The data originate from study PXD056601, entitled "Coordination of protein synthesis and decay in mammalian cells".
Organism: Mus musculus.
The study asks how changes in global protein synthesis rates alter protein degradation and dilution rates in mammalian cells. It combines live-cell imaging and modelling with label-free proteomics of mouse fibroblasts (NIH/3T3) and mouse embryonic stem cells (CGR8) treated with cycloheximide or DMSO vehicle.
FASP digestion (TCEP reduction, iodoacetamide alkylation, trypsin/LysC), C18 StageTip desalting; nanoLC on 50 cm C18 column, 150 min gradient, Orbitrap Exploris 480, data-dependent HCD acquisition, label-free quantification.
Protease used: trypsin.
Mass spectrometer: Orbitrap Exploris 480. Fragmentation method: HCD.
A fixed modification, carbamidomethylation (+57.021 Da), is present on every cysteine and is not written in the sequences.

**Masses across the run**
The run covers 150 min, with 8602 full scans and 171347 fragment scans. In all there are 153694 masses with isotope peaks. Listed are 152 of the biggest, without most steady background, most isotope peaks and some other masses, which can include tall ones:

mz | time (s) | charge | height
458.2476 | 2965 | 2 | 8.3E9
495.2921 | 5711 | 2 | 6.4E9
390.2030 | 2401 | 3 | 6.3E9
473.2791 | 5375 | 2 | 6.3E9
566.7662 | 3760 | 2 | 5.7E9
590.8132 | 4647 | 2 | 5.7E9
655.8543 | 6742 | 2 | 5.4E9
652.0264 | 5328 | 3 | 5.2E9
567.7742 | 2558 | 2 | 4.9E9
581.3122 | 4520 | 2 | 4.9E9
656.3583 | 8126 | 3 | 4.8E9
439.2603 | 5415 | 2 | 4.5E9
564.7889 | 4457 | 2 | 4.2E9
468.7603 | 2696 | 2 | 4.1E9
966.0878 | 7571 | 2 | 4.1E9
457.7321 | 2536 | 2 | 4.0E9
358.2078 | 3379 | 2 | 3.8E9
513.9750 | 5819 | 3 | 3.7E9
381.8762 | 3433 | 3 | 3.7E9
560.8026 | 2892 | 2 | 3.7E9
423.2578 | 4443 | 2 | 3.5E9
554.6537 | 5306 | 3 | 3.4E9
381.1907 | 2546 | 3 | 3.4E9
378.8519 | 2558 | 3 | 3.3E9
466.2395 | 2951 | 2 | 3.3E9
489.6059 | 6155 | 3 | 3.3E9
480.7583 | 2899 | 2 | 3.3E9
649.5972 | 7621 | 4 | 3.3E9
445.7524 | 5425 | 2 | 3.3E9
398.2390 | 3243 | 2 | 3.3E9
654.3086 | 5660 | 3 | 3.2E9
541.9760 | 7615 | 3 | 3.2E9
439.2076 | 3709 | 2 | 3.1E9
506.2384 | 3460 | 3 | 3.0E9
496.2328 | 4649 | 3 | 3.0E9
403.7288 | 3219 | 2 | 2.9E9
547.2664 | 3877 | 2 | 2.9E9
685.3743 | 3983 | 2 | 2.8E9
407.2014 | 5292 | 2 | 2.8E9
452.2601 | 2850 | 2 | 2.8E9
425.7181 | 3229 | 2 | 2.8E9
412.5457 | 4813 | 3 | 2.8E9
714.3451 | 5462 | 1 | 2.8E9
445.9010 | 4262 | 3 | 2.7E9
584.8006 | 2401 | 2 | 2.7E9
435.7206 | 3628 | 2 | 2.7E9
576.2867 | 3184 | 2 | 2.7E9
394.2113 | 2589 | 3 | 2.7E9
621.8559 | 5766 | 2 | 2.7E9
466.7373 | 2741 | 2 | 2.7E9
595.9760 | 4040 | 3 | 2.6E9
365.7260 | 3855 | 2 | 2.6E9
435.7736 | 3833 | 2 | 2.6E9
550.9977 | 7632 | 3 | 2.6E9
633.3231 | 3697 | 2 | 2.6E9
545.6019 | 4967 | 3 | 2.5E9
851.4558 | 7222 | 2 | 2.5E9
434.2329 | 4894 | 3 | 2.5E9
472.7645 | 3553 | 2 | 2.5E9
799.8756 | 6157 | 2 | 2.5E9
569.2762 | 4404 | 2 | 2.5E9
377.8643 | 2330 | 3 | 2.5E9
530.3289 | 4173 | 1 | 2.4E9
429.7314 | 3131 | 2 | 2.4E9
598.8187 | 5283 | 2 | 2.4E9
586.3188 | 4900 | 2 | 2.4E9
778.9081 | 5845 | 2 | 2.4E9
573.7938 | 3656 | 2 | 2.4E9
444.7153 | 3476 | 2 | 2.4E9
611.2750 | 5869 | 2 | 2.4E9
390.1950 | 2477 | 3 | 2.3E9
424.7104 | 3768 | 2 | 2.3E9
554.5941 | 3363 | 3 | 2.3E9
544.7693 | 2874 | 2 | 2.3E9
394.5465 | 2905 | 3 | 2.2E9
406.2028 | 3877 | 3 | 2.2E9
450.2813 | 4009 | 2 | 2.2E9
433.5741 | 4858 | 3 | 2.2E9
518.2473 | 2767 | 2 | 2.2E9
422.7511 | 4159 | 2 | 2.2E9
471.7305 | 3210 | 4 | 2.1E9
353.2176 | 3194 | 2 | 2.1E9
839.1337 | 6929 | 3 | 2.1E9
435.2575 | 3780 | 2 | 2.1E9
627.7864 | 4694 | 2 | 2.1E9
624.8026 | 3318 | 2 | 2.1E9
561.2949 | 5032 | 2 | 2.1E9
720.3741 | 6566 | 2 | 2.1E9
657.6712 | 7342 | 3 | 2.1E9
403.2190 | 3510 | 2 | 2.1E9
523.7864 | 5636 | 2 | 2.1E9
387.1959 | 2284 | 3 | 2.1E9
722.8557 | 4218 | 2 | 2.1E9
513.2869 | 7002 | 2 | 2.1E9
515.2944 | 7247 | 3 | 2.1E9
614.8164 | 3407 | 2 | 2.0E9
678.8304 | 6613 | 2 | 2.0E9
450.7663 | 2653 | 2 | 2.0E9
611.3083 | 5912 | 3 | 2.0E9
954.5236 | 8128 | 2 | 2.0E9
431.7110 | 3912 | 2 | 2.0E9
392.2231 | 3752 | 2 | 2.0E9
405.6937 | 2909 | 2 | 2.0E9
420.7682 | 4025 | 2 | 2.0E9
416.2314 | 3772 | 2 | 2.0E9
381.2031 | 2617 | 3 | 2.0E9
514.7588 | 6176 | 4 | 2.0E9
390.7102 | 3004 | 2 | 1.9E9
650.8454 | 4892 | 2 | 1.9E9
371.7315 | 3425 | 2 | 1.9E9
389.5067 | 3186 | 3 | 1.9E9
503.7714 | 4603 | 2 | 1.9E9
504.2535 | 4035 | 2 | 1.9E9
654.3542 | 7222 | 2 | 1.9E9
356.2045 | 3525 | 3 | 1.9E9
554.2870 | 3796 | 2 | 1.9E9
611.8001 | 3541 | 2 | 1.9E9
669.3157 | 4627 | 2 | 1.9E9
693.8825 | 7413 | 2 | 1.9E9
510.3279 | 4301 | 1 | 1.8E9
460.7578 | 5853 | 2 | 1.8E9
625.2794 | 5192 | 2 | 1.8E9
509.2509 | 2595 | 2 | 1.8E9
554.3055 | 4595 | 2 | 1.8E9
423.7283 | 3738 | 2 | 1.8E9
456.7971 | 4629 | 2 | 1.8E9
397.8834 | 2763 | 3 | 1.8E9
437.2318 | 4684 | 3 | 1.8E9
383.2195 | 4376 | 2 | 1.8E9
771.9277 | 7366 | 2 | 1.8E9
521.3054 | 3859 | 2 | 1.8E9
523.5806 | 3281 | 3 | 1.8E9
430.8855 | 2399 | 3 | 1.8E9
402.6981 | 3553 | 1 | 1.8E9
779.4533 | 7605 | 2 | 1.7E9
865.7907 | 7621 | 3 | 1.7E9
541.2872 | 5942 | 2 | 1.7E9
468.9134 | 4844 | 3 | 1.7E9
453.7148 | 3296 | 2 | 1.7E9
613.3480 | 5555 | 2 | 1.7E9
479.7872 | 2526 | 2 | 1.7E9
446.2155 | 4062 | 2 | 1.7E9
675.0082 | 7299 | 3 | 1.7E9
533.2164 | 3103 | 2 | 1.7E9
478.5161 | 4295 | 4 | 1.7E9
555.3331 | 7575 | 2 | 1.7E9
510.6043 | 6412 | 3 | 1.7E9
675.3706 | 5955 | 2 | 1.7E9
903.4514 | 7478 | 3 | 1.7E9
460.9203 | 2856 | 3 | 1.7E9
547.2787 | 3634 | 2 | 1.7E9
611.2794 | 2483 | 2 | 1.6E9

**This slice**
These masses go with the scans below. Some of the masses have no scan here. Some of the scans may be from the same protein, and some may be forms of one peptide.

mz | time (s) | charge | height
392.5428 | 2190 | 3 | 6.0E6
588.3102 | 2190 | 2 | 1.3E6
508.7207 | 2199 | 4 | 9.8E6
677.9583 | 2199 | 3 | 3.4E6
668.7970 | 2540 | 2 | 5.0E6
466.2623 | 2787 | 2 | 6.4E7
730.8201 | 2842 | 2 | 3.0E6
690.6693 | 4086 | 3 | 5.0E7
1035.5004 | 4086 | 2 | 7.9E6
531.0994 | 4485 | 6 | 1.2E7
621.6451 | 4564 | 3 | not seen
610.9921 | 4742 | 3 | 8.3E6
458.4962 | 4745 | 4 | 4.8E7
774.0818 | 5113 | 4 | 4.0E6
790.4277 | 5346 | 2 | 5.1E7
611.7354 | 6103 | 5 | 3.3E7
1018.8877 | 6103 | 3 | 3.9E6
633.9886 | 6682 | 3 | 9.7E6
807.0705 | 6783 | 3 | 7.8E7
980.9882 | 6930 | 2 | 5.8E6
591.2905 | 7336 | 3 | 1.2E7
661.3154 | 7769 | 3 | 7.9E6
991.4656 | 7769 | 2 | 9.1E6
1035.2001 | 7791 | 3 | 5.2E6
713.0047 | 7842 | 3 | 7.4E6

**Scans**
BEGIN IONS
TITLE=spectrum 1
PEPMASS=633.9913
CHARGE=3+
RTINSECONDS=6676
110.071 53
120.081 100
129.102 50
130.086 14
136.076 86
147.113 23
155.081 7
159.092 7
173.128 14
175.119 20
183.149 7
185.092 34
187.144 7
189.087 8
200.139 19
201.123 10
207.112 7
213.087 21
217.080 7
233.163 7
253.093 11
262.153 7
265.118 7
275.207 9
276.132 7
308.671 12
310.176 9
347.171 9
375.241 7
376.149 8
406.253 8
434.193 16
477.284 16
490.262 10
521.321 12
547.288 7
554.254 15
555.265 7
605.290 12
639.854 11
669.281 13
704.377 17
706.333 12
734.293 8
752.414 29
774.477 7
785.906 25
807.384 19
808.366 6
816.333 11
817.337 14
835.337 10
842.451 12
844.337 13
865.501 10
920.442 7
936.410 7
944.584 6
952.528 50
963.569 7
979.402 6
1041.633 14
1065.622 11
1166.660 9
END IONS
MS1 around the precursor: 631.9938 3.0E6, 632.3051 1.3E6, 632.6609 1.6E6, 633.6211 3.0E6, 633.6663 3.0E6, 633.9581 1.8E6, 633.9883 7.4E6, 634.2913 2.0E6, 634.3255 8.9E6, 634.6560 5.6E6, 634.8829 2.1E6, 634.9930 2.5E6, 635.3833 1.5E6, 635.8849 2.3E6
Candidates, best first:
  DPYTEQTISLFQAMKK [confident]
From: Plectin (Plec, Q9QXS1)
Fragment ions:
| m/z | ion |
|---|---|
| 120.081 | imm(F) |
| 129.102 | y1-H2O |
| 130.086 | y1-NH3 |
| 136.076 | imm(Y) |
| 147.113 | y1 |
| 173.128 | int. IS-CO |
| 185.092 | a2 |
| 201.123 | int. IS |
| 213.087 | b2 |
| 265.118 | int. YT |
| 275.207 | y2 |
| 276.132 | int. FQ |
| 347.171 | int. FQA |
| 376.149 | b3 |
| 406.253 | y3 |
| 477.284 | y4 |
| 734.293 | b6 |
| 752.414 | y6 |
| 817.337 | b7-H2O |
| 835.337 | b7 |
| 865.501 | y7 |
| 952.528 | y8 |
| 1065.622 | y9 |
| 1166.660 | y10 |
Further peaks fit a co-eluting peptide: KLFIGGLSFETTDDSLR (3+, m/z 633.66): y1 175.119, y4 490.262, y5 605.290, y6 706.333, y7 807.384, b9 963.569

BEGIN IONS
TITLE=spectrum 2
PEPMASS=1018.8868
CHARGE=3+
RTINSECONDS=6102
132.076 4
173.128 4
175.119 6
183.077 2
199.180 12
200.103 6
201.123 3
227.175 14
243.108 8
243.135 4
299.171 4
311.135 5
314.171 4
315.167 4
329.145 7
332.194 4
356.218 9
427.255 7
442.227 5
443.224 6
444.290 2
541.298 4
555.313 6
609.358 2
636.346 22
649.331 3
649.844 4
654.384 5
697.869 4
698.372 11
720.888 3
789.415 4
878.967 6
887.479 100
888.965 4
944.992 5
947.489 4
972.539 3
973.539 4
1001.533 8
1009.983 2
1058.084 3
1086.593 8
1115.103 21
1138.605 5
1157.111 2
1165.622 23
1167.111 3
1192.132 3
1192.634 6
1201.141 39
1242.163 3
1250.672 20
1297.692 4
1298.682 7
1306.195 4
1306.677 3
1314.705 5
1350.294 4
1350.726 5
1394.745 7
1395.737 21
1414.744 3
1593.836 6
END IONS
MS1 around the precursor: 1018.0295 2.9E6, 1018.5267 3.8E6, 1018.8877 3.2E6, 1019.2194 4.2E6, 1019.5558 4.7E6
Candidates, best first:
  LLEAQVATGGIIDPVHSHRLPVDVAYQR [confident]
From: Plectin (Plec, Q9QXS1)
Fragment ions:
| m/z | ion |
|---|---|
| 175.119 | y1 |
| 199.180 | a2 |
| 200.103 | int. AQ |
| 227.175 | b2 |
| 243.135 | int. LE |
| 299.171 | int. AQV |
| 311.135 | int. EAQ-H2O |
| 314.171 | int. LEA |
| 329.145 | int. EAQ |
| 356.218 | b3 |
| 427.255 | b4 |
| 442.227 | int. LEAQ |
| 555.313 | b5 |
| 636.346 | y5 |
| 654.384 | b6 |
| 720.888 | y12++ |
| 789.415 | y13++ |
| 878.967 | y15-NH3++ |
| 887.479 | y15++ |
| 944.992 | y16++ |
| 947.489 | y8 |
| 1001.533 | y17++ |
| 1058.084 | y18++ |
| 1086.593 | y19++ |
| 1115.103 | y20++ |
| 1157.111 | y21-NH3++ |
| 1165.622 | y21++ |
| 1192.132 | y22-H2O++ |
| 1192.634 | y22-NH3++ |
| 1201.141 | y22++ |
| 1242.163 | y23-NH3++ |
| 1250.672 | y23++ |
| 1306.195 | y24-NH3++ |
| 1314.705 | y24++ |
| 1414.744 | y26++ |

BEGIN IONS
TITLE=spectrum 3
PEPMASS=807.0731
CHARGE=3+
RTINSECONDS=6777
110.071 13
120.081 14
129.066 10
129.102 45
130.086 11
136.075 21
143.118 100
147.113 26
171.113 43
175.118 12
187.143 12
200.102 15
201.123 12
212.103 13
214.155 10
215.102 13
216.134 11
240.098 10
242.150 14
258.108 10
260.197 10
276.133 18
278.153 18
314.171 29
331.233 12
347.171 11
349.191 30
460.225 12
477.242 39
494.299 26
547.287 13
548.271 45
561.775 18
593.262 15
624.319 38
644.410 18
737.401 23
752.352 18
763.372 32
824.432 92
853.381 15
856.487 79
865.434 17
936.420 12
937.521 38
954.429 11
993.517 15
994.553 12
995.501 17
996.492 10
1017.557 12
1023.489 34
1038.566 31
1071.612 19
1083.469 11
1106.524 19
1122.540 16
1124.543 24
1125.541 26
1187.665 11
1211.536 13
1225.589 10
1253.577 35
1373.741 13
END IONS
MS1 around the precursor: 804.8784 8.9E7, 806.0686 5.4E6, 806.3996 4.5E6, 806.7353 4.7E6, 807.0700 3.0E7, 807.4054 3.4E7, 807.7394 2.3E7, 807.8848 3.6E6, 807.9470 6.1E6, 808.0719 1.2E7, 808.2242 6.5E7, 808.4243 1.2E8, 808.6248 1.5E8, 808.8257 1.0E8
Candidates, best first:
  AVTGYRDPYTEQTISLFQAMK [confident]
From: Plectin (Plec, Q9QXS1)
Fragment ions:
| m/z | ion |
|---|---|
| 120.081 | imm(F) |
| 129.102 | y1-H2O |
| 130.086 | y1-NH3 |
| 136.075 | imm(Y) |
| 143.118 | a2 |
| 147.113 | y1 |
| 171.113 | b2 |
| 200.102 | int. QA |
| 201.123 | int. VT |
| 240.098 | int. EQ-H2O |
| 258.108 | int. EQ |
| 276.133 | int. FQ |
| 278.153 | y2 |
| 347.171 | int. FQA |
| 349.191 | y3 |
| 460.225 | y4-NH3 |
| 624.319 | y5 |
| 737.401 | y6 |
| 763.372 | b7 |
| 824.432 | y7 |
| 937.521 | y8 |
| 1023.489 | b9 |
| 1038.566 | y9 |
| 1106.524 | b10-H2O |
| 1124.543 | b10 |
| 1125.541 | b10 M+1 |
| 1225.589 | a11 |
| 1253.577 | b11 |

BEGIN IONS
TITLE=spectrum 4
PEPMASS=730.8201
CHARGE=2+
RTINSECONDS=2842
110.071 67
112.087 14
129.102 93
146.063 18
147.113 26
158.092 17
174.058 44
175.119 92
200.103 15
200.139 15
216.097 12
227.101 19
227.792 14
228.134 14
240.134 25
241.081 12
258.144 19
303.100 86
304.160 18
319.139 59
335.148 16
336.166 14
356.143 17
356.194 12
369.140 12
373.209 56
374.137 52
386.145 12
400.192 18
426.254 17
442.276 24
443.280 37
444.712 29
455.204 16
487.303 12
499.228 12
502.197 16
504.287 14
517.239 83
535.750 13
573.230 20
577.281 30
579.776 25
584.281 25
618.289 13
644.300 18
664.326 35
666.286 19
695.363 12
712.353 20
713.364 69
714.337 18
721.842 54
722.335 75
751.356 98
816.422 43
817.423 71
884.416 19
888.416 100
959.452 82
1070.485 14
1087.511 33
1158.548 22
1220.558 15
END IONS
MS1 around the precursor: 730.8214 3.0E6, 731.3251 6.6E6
Candidates, best first:
  [+42.0106]-MEAQAHSSTATER [probable]
From: Transcriptional activator GLI3 (Gli3, Q61602)
Fragment ions:
| m/z | ion |
|---|---|
| 110.071 | imm(H) |
| 112.087 | imm(R-NH3) |
| 146.063 | a1 |
| 158.092 | y1-NH3 |
| 174.058 | b1 |
| 175.119 | y1 |
| 200.103 | int. AQ |
| 303.100 | b2 |
| 304.160 | y2 |
| 374.137 | b3 |
| 444.712 | y8++ |
| 502.197 | b4 |
| 535.750 | y10-NH3++ |
| 573.230 | b5 |
| 579.776 | y11++ |
| 644.300 | y12++ |
| 664.326 | y6 |
| 751.356 | y7 |
| 888.416 | y8 |
| 959.452 | y9 |
| 1070.485 | y10-NH3 |
| 1087.511 | y10 |
| 1158.548 | y11 |

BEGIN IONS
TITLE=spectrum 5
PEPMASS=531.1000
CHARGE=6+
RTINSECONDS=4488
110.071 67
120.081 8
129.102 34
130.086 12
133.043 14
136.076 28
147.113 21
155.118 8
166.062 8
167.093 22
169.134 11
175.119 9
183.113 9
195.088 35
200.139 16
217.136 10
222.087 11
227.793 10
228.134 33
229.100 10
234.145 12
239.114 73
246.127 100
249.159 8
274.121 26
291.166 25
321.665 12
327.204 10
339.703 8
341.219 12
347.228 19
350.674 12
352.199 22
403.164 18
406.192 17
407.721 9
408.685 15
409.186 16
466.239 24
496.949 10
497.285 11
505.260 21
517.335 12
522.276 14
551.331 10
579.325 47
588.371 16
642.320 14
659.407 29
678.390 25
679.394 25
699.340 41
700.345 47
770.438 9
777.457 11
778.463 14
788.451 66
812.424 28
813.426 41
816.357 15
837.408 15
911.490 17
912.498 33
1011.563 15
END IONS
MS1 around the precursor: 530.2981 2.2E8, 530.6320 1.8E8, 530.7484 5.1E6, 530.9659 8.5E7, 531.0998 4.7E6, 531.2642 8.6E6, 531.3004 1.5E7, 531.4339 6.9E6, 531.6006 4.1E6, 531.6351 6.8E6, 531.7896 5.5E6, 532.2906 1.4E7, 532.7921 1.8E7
Candidates, best first:
  HVAGHYISPFHDIPLKADCKEEHDIPR [possible]
From: Inorganic pyrophosphatase 2, mitochondrial (Ppa2, Q91VM9), if the peptide is right
Fragment ions:
| m/z | ion |
|---|---|
| 110.071 | imm(H) |
| 120.081 | imm(F) |
| 133.043 | imm(C(cam)) |
| 136.076 | imm(Y) |
| 175.119 | y1 |

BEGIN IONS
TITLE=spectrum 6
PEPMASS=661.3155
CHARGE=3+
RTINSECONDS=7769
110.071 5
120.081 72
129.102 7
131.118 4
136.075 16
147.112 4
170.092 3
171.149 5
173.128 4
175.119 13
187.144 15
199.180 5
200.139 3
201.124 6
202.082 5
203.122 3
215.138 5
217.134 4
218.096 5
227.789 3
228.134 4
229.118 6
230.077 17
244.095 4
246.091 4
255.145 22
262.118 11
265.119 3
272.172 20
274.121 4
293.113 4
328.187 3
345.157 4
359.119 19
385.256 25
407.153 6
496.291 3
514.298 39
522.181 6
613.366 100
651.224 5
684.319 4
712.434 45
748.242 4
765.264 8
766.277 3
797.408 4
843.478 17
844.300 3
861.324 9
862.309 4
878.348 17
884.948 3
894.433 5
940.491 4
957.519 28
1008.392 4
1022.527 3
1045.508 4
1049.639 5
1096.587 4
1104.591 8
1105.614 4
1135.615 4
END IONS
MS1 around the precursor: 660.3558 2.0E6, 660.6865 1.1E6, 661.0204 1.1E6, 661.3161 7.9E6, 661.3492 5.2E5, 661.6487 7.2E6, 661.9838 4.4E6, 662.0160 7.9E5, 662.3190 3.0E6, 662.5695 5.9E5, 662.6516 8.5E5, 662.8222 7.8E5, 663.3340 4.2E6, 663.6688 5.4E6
Candidates, best first:
  NDEYENLFNMVVEIPR [confident]
From: Inorganic pyrophosphatase 2, mitochondrial (Ppa2, Q91VM9)
Fragment ions:
| m/z | ion |
|---|---|
| 120.081 | imm(F) |
| 136.075 | imm(Y) |
| 175.119 | y1 |
| 200.139 | int. NL-CO |
| 201.124 | int. VE-CO |
| 202.082 | a2 |
| 218.096 | int. NM-CO |
| 228.134 | int. NL |
| 229.118 | int. VE |
| 230.077 | b2 |
| 246.091 | int. NM |
| 255.145 | y2-NH3 |
| 262.118 | int. FN |
| 265.119 | int. EY-CO |
| 272.172 | y2 |
| 293.113 | int. EY |
| 328.187 | int. VVE |
| 345.157 | int. NMV |
| 359.119 | b3 |
| 385.256 | y3 |
| 407.153 | int. YEN |
| 496.291 | y4-H2O |
| 514.298 | y4 |
| 522.181 | b4 |
| 613.366 | y5 |
| 651.224 | b5 |
| 712.434 | y6 |
| 748.242 | b6-NH3 |
| 765.264 | b6 |
| 843.478 | y7 |
| 861.324 | b7-NH3 |
| 878.348 | b7 |
| 940.491 | y8-NH3 |
| 957.519 | y8 |
| 1008.392 | b8-NH3 |
| 1104.591 | y9 |

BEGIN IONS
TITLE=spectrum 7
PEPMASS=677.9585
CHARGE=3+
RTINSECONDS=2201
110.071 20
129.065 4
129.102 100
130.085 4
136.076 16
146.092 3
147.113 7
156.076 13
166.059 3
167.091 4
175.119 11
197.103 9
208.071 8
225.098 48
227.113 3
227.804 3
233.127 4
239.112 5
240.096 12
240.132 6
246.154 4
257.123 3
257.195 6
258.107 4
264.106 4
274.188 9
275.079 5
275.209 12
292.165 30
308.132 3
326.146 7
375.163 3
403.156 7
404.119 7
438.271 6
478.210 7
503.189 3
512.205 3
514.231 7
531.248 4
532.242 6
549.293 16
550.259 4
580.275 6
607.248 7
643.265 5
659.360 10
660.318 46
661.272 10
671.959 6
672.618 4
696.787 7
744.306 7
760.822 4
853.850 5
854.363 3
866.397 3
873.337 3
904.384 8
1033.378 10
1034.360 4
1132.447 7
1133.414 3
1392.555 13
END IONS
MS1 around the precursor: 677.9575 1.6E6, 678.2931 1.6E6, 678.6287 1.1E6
Candidates, best first:
  SHTGEKPYVCEHEGCNK [confident]
From: Transcriptional activator GLI3 (Gli3, Q61602) (or a close relative)
Fragment ions:
| m/z | ion |
|---|---|
| 110.071 | imm(H) |
| 129.102 | y1-H2O |
| 130.085 | y1-NH3 |
| 136.076 | imm(Y) |
| 147.113 | y1 |
| 197.103 | a2 |
| 225.098 | b2 |
| 308.132 | b3-H2O |
| 326.146 | b3 |
| 478.210 | y4 |
| 512.205 | b5 |
| 580.275 | b10++ |
| 607.248 | y5 |
| 671.959 | precursor-H2O+++ |
| 696.787 | y11++ |
| 744.306 | y6 |
| 760.822 | y12++ |
| 853.850 | y14++ |
| 873.337 | y7 |
| 904.384 | y15++ |
| 1033.378 | y8 |
| 1132.447 | y9 |
| 1392.555 | y11 |

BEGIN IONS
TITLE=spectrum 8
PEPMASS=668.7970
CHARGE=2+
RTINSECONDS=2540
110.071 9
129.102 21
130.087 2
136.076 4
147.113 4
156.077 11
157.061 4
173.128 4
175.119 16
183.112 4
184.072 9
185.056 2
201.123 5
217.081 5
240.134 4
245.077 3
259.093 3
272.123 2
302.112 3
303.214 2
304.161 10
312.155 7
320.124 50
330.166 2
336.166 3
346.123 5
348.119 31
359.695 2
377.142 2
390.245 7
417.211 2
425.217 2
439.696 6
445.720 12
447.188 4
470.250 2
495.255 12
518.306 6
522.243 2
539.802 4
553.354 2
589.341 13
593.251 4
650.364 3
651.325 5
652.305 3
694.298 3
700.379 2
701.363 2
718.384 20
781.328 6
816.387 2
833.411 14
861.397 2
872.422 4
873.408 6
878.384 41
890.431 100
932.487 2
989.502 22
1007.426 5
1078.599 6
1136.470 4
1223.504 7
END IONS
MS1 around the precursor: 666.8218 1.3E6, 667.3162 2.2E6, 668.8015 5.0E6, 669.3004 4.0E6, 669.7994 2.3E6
Candidates, best first:
  ISEEPSTSSDER [confident]
From: Transcriptional activator GLI3 (Gli3, Q61602)
Fragment ions:
| m/z | ion |
|---|---|
| 173.128 | a2 |
| 175.119 | y1 |
| 183.112 | b2-H2O |
| 201.123 | b2 |
| 304.161 | y2 |
| 312.155 | b3-H2O |
| 330.166 | b3 |
| 346.123 | int. SEE |
| 439.696 | y8++ |
| 593.251 | y5 |
| 694.298 | y6 |
| 781.328 | y7 |
| 878.384 | y8 |
| 1007.426 | y9 |
| 1136.470 | y10 |
| 1223.504 | y11 |

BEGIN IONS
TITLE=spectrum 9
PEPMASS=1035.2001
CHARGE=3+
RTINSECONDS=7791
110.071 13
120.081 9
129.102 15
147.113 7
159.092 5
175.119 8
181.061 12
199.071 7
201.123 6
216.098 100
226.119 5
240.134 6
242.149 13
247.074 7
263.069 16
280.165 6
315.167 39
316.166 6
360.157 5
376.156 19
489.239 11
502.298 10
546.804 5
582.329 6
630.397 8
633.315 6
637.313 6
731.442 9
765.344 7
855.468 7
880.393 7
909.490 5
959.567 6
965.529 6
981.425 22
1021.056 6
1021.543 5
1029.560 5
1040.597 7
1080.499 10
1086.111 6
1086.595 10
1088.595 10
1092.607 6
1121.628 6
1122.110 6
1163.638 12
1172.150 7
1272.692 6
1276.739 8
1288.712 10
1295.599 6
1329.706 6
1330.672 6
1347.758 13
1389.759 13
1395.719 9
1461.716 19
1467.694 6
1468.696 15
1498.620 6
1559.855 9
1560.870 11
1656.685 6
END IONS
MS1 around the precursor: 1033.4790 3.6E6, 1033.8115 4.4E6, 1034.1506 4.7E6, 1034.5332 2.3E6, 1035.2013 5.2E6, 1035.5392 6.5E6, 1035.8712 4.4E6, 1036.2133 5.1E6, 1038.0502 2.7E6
Candidates, best first:
  SQVMDEATALQLQEGLTSIEEVTKNLQK [confident]
From: Plectin (Plec, Q9QXS1)
Fragment ions:
| m/z | ion |
|---|---|
| 129.102 | y1-H2O |
| 147.113 | y1 |
| 199.071 | b2-NH3 |
| 201.123 | int. SI |
| 216.098 | b2 |
| 242.149 | int. LQ |
| 247.074 | int. MD |
| 315.167 | b3 |
| 502.298 | y4 |
| 630.397 | y5 |
| 731.442 | y6 |
| 959.567 | y8 |
| 965.529 | y17++ |
| 1021.056 | y18-NH3++ |
| 1029.560 | y18++ |
| 1086.111 | y19++ |
| 1088.595 | y9 |
| 1121.628 | y20++ |
| 1163.638 | y21-NH3++ |
| 1172.150 | y21++ |
| 1288.712 | y11 |
| 1329.706 | y24++ |
| 1389.759 | y12 |
| 1559.855 | y14 |
| 1560.870 | y14 M+1 |

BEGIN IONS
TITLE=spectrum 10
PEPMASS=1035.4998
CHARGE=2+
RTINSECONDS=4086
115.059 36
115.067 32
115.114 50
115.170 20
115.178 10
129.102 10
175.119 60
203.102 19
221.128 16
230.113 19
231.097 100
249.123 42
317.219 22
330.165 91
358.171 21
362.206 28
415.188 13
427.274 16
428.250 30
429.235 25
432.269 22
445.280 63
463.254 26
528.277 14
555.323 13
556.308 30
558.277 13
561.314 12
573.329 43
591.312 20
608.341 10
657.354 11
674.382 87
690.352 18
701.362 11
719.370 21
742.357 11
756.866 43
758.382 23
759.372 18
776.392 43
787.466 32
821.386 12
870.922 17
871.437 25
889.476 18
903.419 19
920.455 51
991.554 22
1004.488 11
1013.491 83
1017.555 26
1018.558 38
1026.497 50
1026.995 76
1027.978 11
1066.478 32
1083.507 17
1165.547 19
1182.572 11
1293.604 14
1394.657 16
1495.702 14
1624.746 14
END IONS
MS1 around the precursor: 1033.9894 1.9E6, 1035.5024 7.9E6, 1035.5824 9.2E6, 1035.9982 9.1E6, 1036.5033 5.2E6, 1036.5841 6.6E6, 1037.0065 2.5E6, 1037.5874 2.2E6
Candidates, best first:
  TEVVETTQVYTEEETRR [confident]
From: Plectin (Plec, Q9QXS1)
Fragment ions:
| m/z | ion |
|---|---|
| 175.119 | y1 |
| 203.102 | a2 |
| 230.113 | int. TQ |
| 231.097 | b2 |
| 330.165 | b3 |
| 429.235 | b4 |
| 432.269 | y3 |
| 558.277 | b5 |
| 561.314 | y4 |
| 690.352 | y5 |
| 742.357 | b7-H2O |
| 756.866 | y12++ |
| 821.386 | y13++ |
| 870.922 | y14++ |
| 903.419 | y7-NH3 |
| 1026.497 | precursor-H2O++ |
| 1026.995 | precursor-NH3++ |
| 1066.478 | y8-NH3 |
| 1083.507 | y8 |
| 1165.547 | y9-NH3 |
| 1182.572 | y9 |
| 1293.604 | y10-NH3 |
| 1394.657 | y11-NH3 |
| 1495.702 | y12-NH3 |
| 1624.746 | y13-NH3 |

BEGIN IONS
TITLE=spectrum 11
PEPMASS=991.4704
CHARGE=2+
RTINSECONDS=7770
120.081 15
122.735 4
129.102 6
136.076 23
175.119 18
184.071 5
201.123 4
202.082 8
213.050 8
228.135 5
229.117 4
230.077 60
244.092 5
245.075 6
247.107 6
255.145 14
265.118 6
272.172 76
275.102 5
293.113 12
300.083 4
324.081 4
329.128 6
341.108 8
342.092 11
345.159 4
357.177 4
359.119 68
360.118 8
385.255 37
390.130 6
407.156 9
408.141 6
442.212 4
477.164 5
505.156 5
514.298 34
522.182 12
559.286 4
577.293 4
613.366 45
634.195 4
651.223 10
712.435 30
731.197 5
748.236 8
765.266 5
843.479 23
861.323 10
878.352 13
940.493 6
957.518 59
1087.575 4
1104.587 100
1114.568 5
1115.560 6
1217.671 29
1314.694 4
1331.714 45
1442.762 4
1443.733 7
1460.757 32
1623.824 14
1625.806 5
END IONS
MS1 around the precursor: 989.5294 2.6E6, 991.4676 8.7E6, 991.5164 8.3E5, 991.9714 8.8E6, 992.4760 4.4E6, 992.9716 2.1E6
Same neutral mass as scan 6, in a different charge state and at about the same time. Recurring here: scan 6's y2, y3, y4, y5, y6, y7, y8 and y9.
Candidates, best first:
  NDEYENLFNMVVEIPR [confident]
From: Inorganic pyrophosphatase 2, mitochondrial (Ppa2, Q91VM9)
Fragment ions:
| m/z | ion |
|---|---|
| 120.081 | imm(F) |
| 136.076 | imm(Y) |
| 175.119 | y1 |
| 201.123 | int. VE-CO |
| 202.082 | a2 |
| 213.050 | b2-NH3 |
| 228.135 | int. NL |
| 229.117 | int. VE |
| 230.077 | b2 |
| 244.092 | int. EN |
| 245.075 | int. DE |
| 255.145 | y2-NH3 |
| 265.118 | int. EY-CO |
| 272.172 | y2 |
| 275.102 | int. EY-H2O |
| 293.113 | int. EY |
| 341.108 | b3-H2O |
| 342.092 | b3-NH3 |
| 345.159 | int. NMV |
| 357.177 | int. ENL |
| 359.119 | b3 |
| 385.255 | y3 |
| 390.130 | int. DEY-H2O |
| 407.156 | int. YEN |
| 408.141 | int. DEY |
| 505.156 | b4-NH3 |
| 514.298 | y4 |
| 522.182 | b4 |
| 613.366 | y5 |
| 634.195 | b5-NH3 |
| 651.223 | b5 |
| 712.435 | y6 |
| 748.236 | b6-NH3 |
| 765.266 | b6 |
| 843.479 | y7 |
| 861.323 | b7-NH3 |
| 878.352 | b7 |
| 940.493 | y8-NH3 |
| 957.518 | y8 |
| 1104.587 | y9 |
| 1217.671 | y10 |
| 1314.694 | y11-NH3 |
| 1331.714 | y11 |
| 1443.733 | y12-NH3 |
| 1460.757 | y12 |
| 1623.824 | y13 |

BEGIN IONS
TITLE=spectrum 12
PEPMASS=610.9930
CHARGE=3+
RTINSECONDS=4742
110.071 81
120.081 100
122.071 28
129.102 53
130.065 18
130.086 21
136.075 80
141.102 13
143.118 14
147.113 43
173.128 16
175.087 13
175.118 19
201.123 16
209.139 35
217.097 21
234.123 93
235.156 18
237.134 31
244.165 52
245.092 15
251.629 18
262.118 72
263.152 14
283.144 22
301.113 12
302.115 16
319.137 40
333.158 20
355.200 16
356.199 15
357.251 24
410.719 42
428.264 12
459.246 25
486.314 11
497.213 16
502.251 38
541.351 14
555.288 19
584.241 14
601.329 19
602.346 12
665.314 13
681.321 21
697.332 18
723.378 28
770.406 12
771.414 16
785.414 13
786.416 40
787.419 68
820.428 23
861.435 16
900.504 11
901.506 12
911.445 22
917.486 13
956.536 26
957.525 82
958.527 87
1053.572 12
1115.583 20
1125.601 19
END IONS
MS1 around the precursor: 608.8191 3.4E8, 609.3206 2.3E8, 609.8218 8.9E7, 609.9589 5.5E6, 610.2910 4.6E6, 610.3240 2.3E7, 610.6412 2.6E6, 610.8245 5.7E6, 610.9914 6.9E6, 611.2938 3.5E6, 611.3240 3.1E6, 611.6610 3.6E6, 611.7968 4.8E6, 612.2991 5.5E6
Candidates, best first:
  HVAGHYISPFHDIPLK [confident]
From: Inorganic pyrophosphatase 2, mitochondrial (Ppa2, Q91VM9)
Fragment ions:
| m/z | ion |
|---|---|
| 110.071 | imm(H) |
| 120.081 | imm(F) |
| 129.102 | y1-H2O |
| 130.086 | y1-NH3 |
| 136.075 | imm(Y) |
| 147.113 | y1 |
| 209.139 | a2 |
| 237.134 | b2 |
| 251.629 | b5++ |
| 333.158 | b6++ |
| 357.251 | y3 |
| 497.213 | int. PFHD |
| 502.251 | b5 |
| 665.314 | b6 |
| 681.321 | b12++ |
| 1053.572 | y9 |

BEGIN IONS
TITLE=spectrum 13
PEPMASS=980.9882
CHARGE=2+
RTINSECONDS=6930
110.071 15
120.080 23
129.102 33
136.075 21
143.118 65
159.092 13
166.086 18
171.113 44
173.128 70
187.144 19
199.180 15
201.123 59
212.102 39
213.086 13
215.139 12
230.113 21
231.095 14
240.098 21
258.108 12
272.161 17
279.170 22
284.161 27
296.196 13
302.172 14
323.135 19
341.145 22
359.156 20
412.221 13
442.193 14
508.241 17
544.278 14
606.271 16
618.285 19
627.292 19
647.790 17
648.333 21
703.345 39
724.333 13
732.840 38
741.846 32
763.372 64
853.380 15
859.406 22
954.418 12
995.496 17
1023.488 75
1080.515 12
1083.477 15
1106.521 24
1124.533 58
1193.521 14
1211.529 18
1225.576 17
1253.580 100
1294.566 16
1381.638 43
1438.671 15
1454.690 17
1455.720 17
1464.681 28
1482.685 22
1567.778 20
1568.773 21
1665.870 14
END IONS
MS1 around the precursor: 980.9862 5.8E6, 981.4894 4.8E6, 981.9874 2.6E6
Against scan 3, this peptide measures about 458.24 Da lighter. Recurring here: that scan's b2, b7, b9, b10 and b11. Moved by the same mass: scan 3's y5 to 166.086 (y1 here), y6 to 279.170 (y2 here).
Candidates, best first:
  AVTGYRDPYTEQTISLF [confident]
From: Plectin (Plec, Q9QXS1)
Fragment ions:
| m/z | ion |
|---|---|
| 120.080 | imm(F) |
| 136.075 | imm(Y) |
| 143.118 | a2 |
| 166.086 | y1 |
| 171.113 | b2 |
| 173.128 | int. VT-CO |
| 187.144 | int. TI-CO |
| 201.123 | int. VT |
| 212.102 | int. QT-H2O |
| 213.086 | int. DP |
| 215.139 | int. TI |
| 230.113 | int. QT |
| 231.095 | int. TE |
| 240.098 | int. EQ-H2O |
| 258.108 | int. EQ |
| 272.161 | b3 |
| 279.170 | y2 |
| 284.161 | int. TIS-H2O |
| 302.172 | int. TIS |
| 341.145 | int. TEQ-H2O |
| 359.156 | int. TEQ |
| 618.285 | b11-H2O++ |
| 627.292 | b11++ |
| 732.840 | b13-H2O++ |
| 741.846 | b13++ |
| 763.372 | b7 |
| 995.496 | a9 |
| 1023.488 | b9 |
| 1106.521 | b10-H2O |
| 1124.533 | b10 |
| 1225.576 | a11 |
| 1253.580 | b11 |
| 1381.638 | b12 |
| 1454.690 | a13 |
| 1464.681 | b13-H2O |
| 1482.685 | b13 |

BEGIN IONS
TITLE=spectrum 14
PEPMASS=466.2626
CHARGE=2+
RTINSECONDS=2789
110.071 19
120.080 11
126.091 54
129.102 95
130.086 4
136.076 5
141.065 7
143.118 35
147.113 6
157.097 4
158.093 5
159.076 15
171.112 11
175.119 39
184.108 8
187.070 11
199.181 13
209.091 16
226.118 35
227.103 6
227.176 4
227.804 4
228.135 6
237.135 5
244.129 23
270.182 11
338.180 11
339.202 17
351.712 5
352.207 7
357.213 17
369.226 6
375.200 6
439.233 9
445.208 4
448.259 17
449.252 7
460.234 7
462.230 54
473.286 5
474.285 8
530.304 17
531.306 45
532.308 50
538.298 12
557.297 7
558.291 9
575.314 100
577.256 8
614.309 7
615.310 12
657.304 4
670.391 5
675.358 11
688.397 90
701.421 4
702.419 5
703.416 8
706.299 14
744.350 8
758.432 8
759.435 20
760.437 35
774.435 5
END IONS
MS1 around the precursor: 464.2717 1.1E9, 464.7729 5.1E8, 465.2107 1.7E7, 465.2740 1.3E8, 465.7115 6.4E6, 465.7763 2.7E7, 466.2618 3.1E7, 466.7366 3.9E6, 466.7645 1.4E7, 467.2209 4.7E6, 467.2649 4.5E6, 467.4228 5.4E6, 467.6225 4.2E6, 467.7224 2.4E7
Candidates, best first:
  DKLLSAER [confident]
From: Plectin (Plec, Q9QXS1)
Fragment ions:
| m/z | ion |
|---|---|
| 158.093 | y1-NH3 |
| 175.119 | y1 |
| 226.118 | b2-H2O |
| 227.103 | b2-NH3 |
| 244.129 | b2 |
| 339.202 | b3-H2O |
| 357.213 | b3 |
| 375.200 | y3 |
| 445.208 | y4-NH3 |
| 462.230 | y4 |
| 558.291 | y5-NH3 |
| 575.314 | y5 |
| 670.391 | y6-H2O |
| 688.397 | y6 |

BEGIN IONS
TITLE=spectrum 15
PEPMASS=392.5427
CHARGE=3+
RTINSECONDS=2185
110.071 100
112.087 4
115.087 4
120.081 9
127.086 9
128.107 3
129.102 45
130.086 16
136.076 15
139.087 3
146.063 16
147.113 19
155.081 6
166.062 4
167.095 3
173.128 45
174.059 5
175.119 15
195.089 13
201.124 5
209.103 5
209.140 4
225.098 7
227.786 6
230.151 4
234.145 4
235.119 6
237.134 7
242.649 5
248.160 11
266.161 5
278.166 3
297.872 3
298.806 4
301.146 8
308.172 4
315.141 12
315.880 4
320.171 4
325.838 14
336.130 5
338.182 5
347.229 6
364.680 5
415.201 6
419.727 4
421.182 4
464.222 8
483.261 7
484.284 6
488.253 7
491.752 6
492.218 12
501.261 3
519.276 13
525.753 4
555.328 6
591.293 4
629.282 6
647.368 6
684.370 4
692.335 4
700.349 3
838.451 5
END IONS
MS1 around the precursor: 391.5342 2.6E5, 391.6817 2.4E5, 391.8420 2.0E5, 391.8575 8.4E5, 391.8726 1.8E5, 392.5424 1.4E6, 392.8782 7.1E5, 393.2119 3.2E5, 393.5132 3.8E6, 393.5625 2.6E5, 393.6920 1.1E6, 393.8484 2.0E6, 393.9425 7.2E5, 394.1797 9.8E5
Candidates, best first:
  TVHGPEAHVTK [confident]
From: Transcriptional activator GLI3 (Gli3, Q61602)
Fragment ions:
| m/z | ion |
|---|---|
| 110.071 | imm(H) |
| 127.086 | int. GP-CO |
| 129.102 | y1-H2O |
| 130.086 | y1-NH3 |
| 147.113 | y1 |
| 155.081 | int. GP |
| 167.095 | int. HG-CO |
| 173.128 | a2 |
| 195.089 | int. HG |
| 201.124 | b2 |
| 209.103 | int. AH |
| 209.140 | int. VH-CO |
| 230.151 | y2-H2O |
| 237.134 | int. VH |
| 242.649 | y4++ |
| 248.160 | y2 |
| 278.166 | y5++ |
| 308.172 | int. AHV |
| 320.171 | b3-H2O |
| 325.838 | y9+++ |
| 338.182 | b3 |
| 347.229 | y3 |
| 415.201 | b8++ |
| 419.727 | y8++ |
| 421.182 | int. HGPE |
| 484.284 | y4 |
| 488.253 | y9++ |
| 555.328 | y5 |
| 684.370 | y6 |
| 692.335 | b7 |
| 838.451 | y8 |

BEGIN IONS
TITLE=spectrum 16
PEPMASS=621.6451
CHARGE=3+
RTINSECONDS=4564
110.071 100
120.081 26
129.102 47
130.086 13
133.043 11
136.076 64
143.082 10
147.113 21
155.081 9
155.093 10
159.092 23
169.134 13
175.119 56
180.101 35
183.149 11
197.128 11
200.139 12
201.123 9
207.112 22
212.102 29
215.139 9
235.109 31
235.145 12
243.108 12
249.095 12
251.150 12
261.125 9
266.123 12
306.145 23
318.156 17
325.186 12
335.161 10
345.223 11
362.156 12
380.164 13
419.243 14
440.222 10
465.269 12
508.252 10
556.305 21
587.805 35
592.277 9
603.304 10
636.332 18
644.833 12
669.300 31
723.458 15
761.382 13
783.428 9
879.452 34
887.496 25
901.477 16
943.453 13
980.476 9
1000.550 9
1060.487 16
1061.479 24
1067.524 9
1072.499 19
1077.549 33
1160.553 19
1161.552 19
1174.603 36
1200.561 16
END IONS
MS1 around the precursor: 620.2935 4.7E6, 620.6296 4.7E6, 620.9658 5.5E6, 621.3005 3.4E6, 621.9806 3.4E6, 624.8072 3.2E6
Candidates, best first:
  YAAATGGPPPTPLPHMER [probable]
From: Transcriptional activator GLI3 (Gli3, Q61602)
Fragment ions:
| m/z | ion |
|---|---|
| 110.071 | imm(H) |
| 136.076 | imm(Y) |
| 175.119 | y1 |
| 207.112 | a2 |
| 212.102 | int. GGP |
| 235.109 | b2 |
| 306.145 | b3 |
| 335.161 | y5++ |
| 587.805 | y10++ |
| 592.277 | b7 |
| 636.332 | y11++ |
| 879.452 | y7 |
| 1077.549 | y9 |
| 1174.603 | y10 |

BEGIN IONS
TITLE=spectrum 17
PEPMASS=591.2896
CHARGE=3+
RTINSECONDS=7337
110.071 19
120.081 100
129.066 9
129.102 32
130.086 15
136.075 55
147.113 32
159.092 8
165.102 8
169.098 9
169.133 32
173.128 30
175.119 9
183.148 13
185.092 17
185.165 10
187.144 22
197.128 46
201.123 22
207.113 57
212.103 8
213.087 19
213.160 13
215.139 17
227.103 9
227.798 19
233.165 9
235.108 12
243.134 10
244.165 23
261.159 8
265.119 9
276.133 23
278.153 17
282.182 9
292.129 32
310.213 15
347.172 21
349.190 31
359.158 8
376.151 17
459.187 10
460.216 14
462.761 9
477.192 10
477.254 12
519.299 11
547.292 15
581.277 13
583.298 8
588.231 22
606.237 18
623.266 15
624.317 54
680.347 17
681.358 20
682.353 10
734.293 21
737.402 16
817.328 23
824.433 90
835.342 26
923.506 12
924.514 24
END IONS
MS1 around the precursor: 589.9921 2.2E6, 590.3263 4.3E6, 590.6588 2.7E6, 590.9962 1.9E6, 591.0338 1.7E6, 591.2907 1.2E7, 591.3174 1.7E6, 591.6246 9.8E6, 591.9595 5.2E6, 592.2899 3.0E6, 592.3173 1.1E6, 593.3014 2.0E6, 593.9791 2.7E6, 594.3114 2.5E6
Against scan 1, this peptide measures about 128.11 Da lighter. Recurring here: scan 1's b2, b3, b6, b7 and y1. Shifted by that mass: that scan's y3 to 278.153 (y2 here), y6 to 624.317 (y5 here), y7 to 737.402 (y6 here), y8 to 824.433 (y7 here).
Candidates, best first:
  DPYTEQTISLFQAMK [confident]
From: Plectin (Plec, Q9QXS1)
Fragment ions:
| m/z | ion |
|---|---|
| 120.081 | imm(F) |
| 129.102 | y1-H2O |
| 130.086 | y1-NH3 |
| 136.075 | imm(Y) |
| 147.113 | y1 |
| 173.128 | int. IS-CO |
| 185.092 | a2 |
| 187.144 | int. TI-CO |
| 197.128 | int. TI-H2O |
| 201.123 | int. IS |
| 213.087 | b2 |
| 215.139 | int. TI |
| 233.165 | int. LF-CO |
| 261.159 | int. LF |
| 265.119 | int. YT |
| 276.133 | int. FQ |
| 278.153 | y2 |
| 347.172 | int. FQA |
| 349.190 | y3 |
| 359.158 | int. TEQ |
| 376.151 | b3 |
| 459.187 | b4-H2O |
| 477.192 | b4 |
| 477.254 | y4 |
| 588.231 | b5-H2O |
| 606.237 | b5 |
| 624.317 | y5 |
| 734.293 | b6 |
| 737.402 | y6 |
| 817.328 | b7-H2O |
| 824.433 | y7 |
| 835.342 | b7 |

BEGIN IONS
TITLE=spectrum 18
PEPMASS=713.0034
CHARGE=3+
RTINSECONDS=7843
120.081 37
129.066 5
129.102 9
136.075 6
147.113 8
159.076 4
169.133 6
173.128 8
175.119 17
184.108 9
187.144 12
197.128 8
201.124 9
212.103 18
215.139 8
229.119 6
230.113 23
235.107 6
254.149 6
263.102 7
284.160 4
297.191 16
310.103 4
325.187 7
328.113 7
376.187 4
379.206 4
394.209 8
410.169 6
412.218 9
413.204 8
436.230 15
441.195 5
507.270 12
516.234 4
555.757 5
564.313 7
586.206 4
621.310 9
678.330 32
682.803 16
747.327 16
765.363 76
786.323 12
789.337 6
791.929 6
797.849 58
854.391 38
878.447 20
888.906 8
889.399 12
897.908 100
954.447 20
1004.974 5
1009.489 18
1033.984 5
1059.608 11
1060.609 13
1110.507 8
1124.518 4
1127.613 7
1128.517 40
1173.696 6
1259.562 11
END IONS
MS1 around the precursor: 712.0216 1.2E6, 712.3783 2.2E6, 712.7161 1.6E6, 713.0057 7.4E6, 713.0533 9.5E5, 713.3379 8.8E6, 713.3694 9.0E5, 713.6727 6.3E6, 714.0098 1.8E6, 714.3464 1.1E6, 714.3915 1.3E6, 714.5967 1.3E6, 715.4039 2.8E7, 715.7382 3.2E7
Candidates, best first:
  AGTLSITEFADMLSGNAGGFR and a sodium ion in place of a proton (+21.982 Da), position not fixed by the fragments [probable]
From: Plectin (Plec, Q9QXS1)
Fragment ions:
| m/z | ion |
|---|---|
| 120.081 | imm(F) |
| 129.066 | b2 |
| 159.076 | int. GT |
| 173.128 | int. LS-CO |
| 175.119 | y1 |
| 187.144 | int. TL-CO |
| 197.128 | int. TL-H2O |
| 201.124 | int. LS |
| 212.103 | b3-H2O |
| 215.139 | int. TL |
| 230.113 | b3 |
| 325.187 | b4-H2O |
| 379.206 | y3 |
| 412.218 | b5-H2O |
| 436.230 | y4 |
| 507.270 | y5 |
| 621.310 | y6 |
| 678.330 | y7 |
| 747.327 | y14++ |
| 765.363 | y8 |
| 789.337 | y15-NH3++ |
| 797.849 | y15++ |
| 854.391 | y16++ |
| 878.447 | y9 |
| 888.906 | y17-H2O++ |
| 889.399 | y17-NH3++ |
| 897.908 | y17++ |
| 954.447 | y18++ |
| 1004.974 | y19++ |
| 1009.489 | y10 |
| 1110.507 | b11-H2O |
| 1124.518 | y11 |
| 1128.517 | b11 |
| 1259.562 | b12 |

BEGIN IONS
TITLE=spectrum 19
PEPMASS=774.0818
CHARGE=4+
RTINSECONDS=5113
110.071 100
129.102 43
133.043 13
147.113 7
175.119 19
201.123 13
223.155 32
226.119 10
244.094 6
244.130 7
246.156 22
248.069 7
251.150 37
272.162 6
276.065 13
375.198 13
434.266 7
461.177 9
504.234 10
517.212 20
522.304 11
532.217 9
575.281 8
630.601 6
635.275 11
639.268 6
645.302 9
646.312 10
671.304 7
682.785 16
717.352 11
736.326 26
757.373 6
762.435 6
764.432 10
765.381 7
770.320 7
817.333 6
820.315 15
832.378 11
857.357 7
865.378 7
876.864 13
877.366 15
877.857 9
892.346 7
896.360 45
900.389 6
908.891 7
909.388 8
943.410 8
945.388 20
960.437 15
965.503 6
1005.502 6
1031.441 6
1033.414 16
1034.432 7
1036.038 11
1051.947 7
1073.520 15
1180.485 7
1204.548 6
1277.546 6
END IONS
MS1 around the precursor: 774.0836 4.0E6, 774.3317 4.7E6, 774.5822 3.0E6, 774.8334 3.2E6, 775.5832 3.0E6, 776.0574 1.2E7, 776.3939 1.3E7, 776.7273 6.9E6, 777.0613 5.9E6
Candidates, best first:
  CDKGAISCVNVHICDSPFHCTMEEAR [confident]
From: Inorganic pyrophosphatase 2, mitochondrial (Ppa2, Q91VM9)
Fragment ions:
| m/z | ion |
|---|---|
| 110.071 | imm(H) |
| 133.043 | a1 |
| 175.119 | y1 |
| 201.123 | int. IS |
| 223.155 | int. HI-CO |
| 244.130 | int. DK |
| 246.156 | y2 |
| 248.069 | a2 |
| 251.150 | int. HI |
| 272.162 | int. AIS |
| 276.065 | b2 |
| 375.198 | y3 |
| 461.177 | b4 |
| 504.234 | y4 |
| 517.212 | y8++ |
| 532.217 | b5 |
| 630.601 | y15+++ |
| 635.275 | y5 |
| 639.268 | y10++ |
| 645.302 | b6 |
| 671.304 | b12++ |
| 682.785 | y11++ |
| 736.326 | y6 |
| 820.315 | y13++ |
| 865.378 | b15++ |
| 876.864 | y14++ |
| 877.366 | y14++ M+1 |
| 896.360 | y7 |
| 900.389 | b16-NH3++ |
| 908.891 | b16++ |
| 909.388 | b16++ M+1 |
| 945.388 | y15++ |
| 1033.414 | y8 |
| 1051.947 | y17++ |
| 1180.485 | y9 |
| 1204.548 | b11 |
| 1277.546 | y10 |

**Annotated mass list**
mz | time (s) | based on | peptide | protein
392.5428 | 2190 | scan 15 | TVHGPEAHVTK | Gli3
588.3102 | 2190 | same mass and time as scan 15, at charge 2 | TVHGPEAHVTK | Gli3
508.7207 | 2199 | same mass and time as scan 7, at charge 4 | SHTGEKPYVCEHEGCNK | Gli3 (or a close relative)
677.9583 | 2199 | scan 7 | SHTGEKPYVCEHEGCNK | Gli3 (or a close relative)
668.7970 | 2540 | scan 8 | ISEEPSTSSDER | Gli3
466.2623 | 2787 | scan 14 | DKLLSAER | Plec
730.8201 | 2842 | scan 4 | [+42.0106]-MEAQAHSSTATER | Gli3
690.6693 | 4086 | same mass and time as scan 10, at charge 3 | TEVVETTQVYTEEETRR | Plec
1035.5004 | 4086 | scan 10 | TEVVETTQVYTEEETRR | Plec
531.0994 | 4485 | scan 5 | HVAGHYISPFHDIPLKADCKEEHDIPR (only a guess) | Ppa2, if the peptide is right
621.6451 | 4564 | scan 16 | YAAATGGPPPTPLPHMER | Gli3
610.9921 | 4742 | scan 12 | HVAGHYISPFHDIPLK | Ppa2
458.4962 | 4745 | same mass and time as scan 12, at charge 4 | HVAGHYISPFHDIPLK | Ppa2
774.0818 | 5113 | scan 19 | CDKGAISCVNVHICDSPFHCTMEEAR | Ppa2
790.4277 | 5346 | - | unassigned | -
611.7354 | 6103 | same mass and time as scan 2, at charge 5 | LLEAQVATGGIIDPVHSHRLPVDVAYQR | Plec
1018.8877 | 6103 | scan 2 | LLEAQVATGGIIDPVHSHRLPVDVAYQR | Plec
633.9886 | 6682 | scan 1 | DPYTEQTISLFQAMKK | Plec
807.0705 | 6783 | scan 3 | AVTGYRDPYTEQTISLFQAMK | Plec
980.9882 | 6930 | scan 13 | AVTGYRDPYTEQTISLF | Plec
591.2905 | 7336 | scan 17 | DPYTEQTISLFQAMK | Plec
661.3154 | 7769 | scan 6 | NDEYENLFNMVVEIPR | Ppa2
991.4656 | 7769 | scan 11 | NDEYENLFNMVVEIPR | Ppa2
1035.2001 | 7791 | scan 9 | SQVMDEATALQLQEGLTSIEEVTKNLQK | Plec
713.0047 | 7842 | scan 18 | AGTLSITEFADMLSGNAGGFR + a sodium ion in place of a proton (+21.982 Da) (site open) | Plec

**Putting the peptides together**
- Scans 1, 2, 3, 9, 10, 13, 14, 17 and 18: 9 peptides of Plectin (Plec, Q9QXS1). These scans cover residues 3608-3635, 3693-3709, 3911-3932, 4044-4071, 4146-4153 and 4368-4388 of its 4691 residues.
- Scans 4, 7, 8, 15 and 16: 5 peptides of Transcriptional activator GLI3 (Gli3, Q61602). These scans cover residues 1-13, 71-82, 569-585, 630-640 and 933-950 of its 1583 residues. 1 of the peptides could also come from a close relative.
- Scans 6, 11, 12 and 19: 3 peptides of Inorganic pyrophosphatase 2, mitochondrial (Ppa2, Q91VM9). These scans cover residues 49-64, 80-95 and 278-303 of its 330 residues. Scan 5 may belong here too.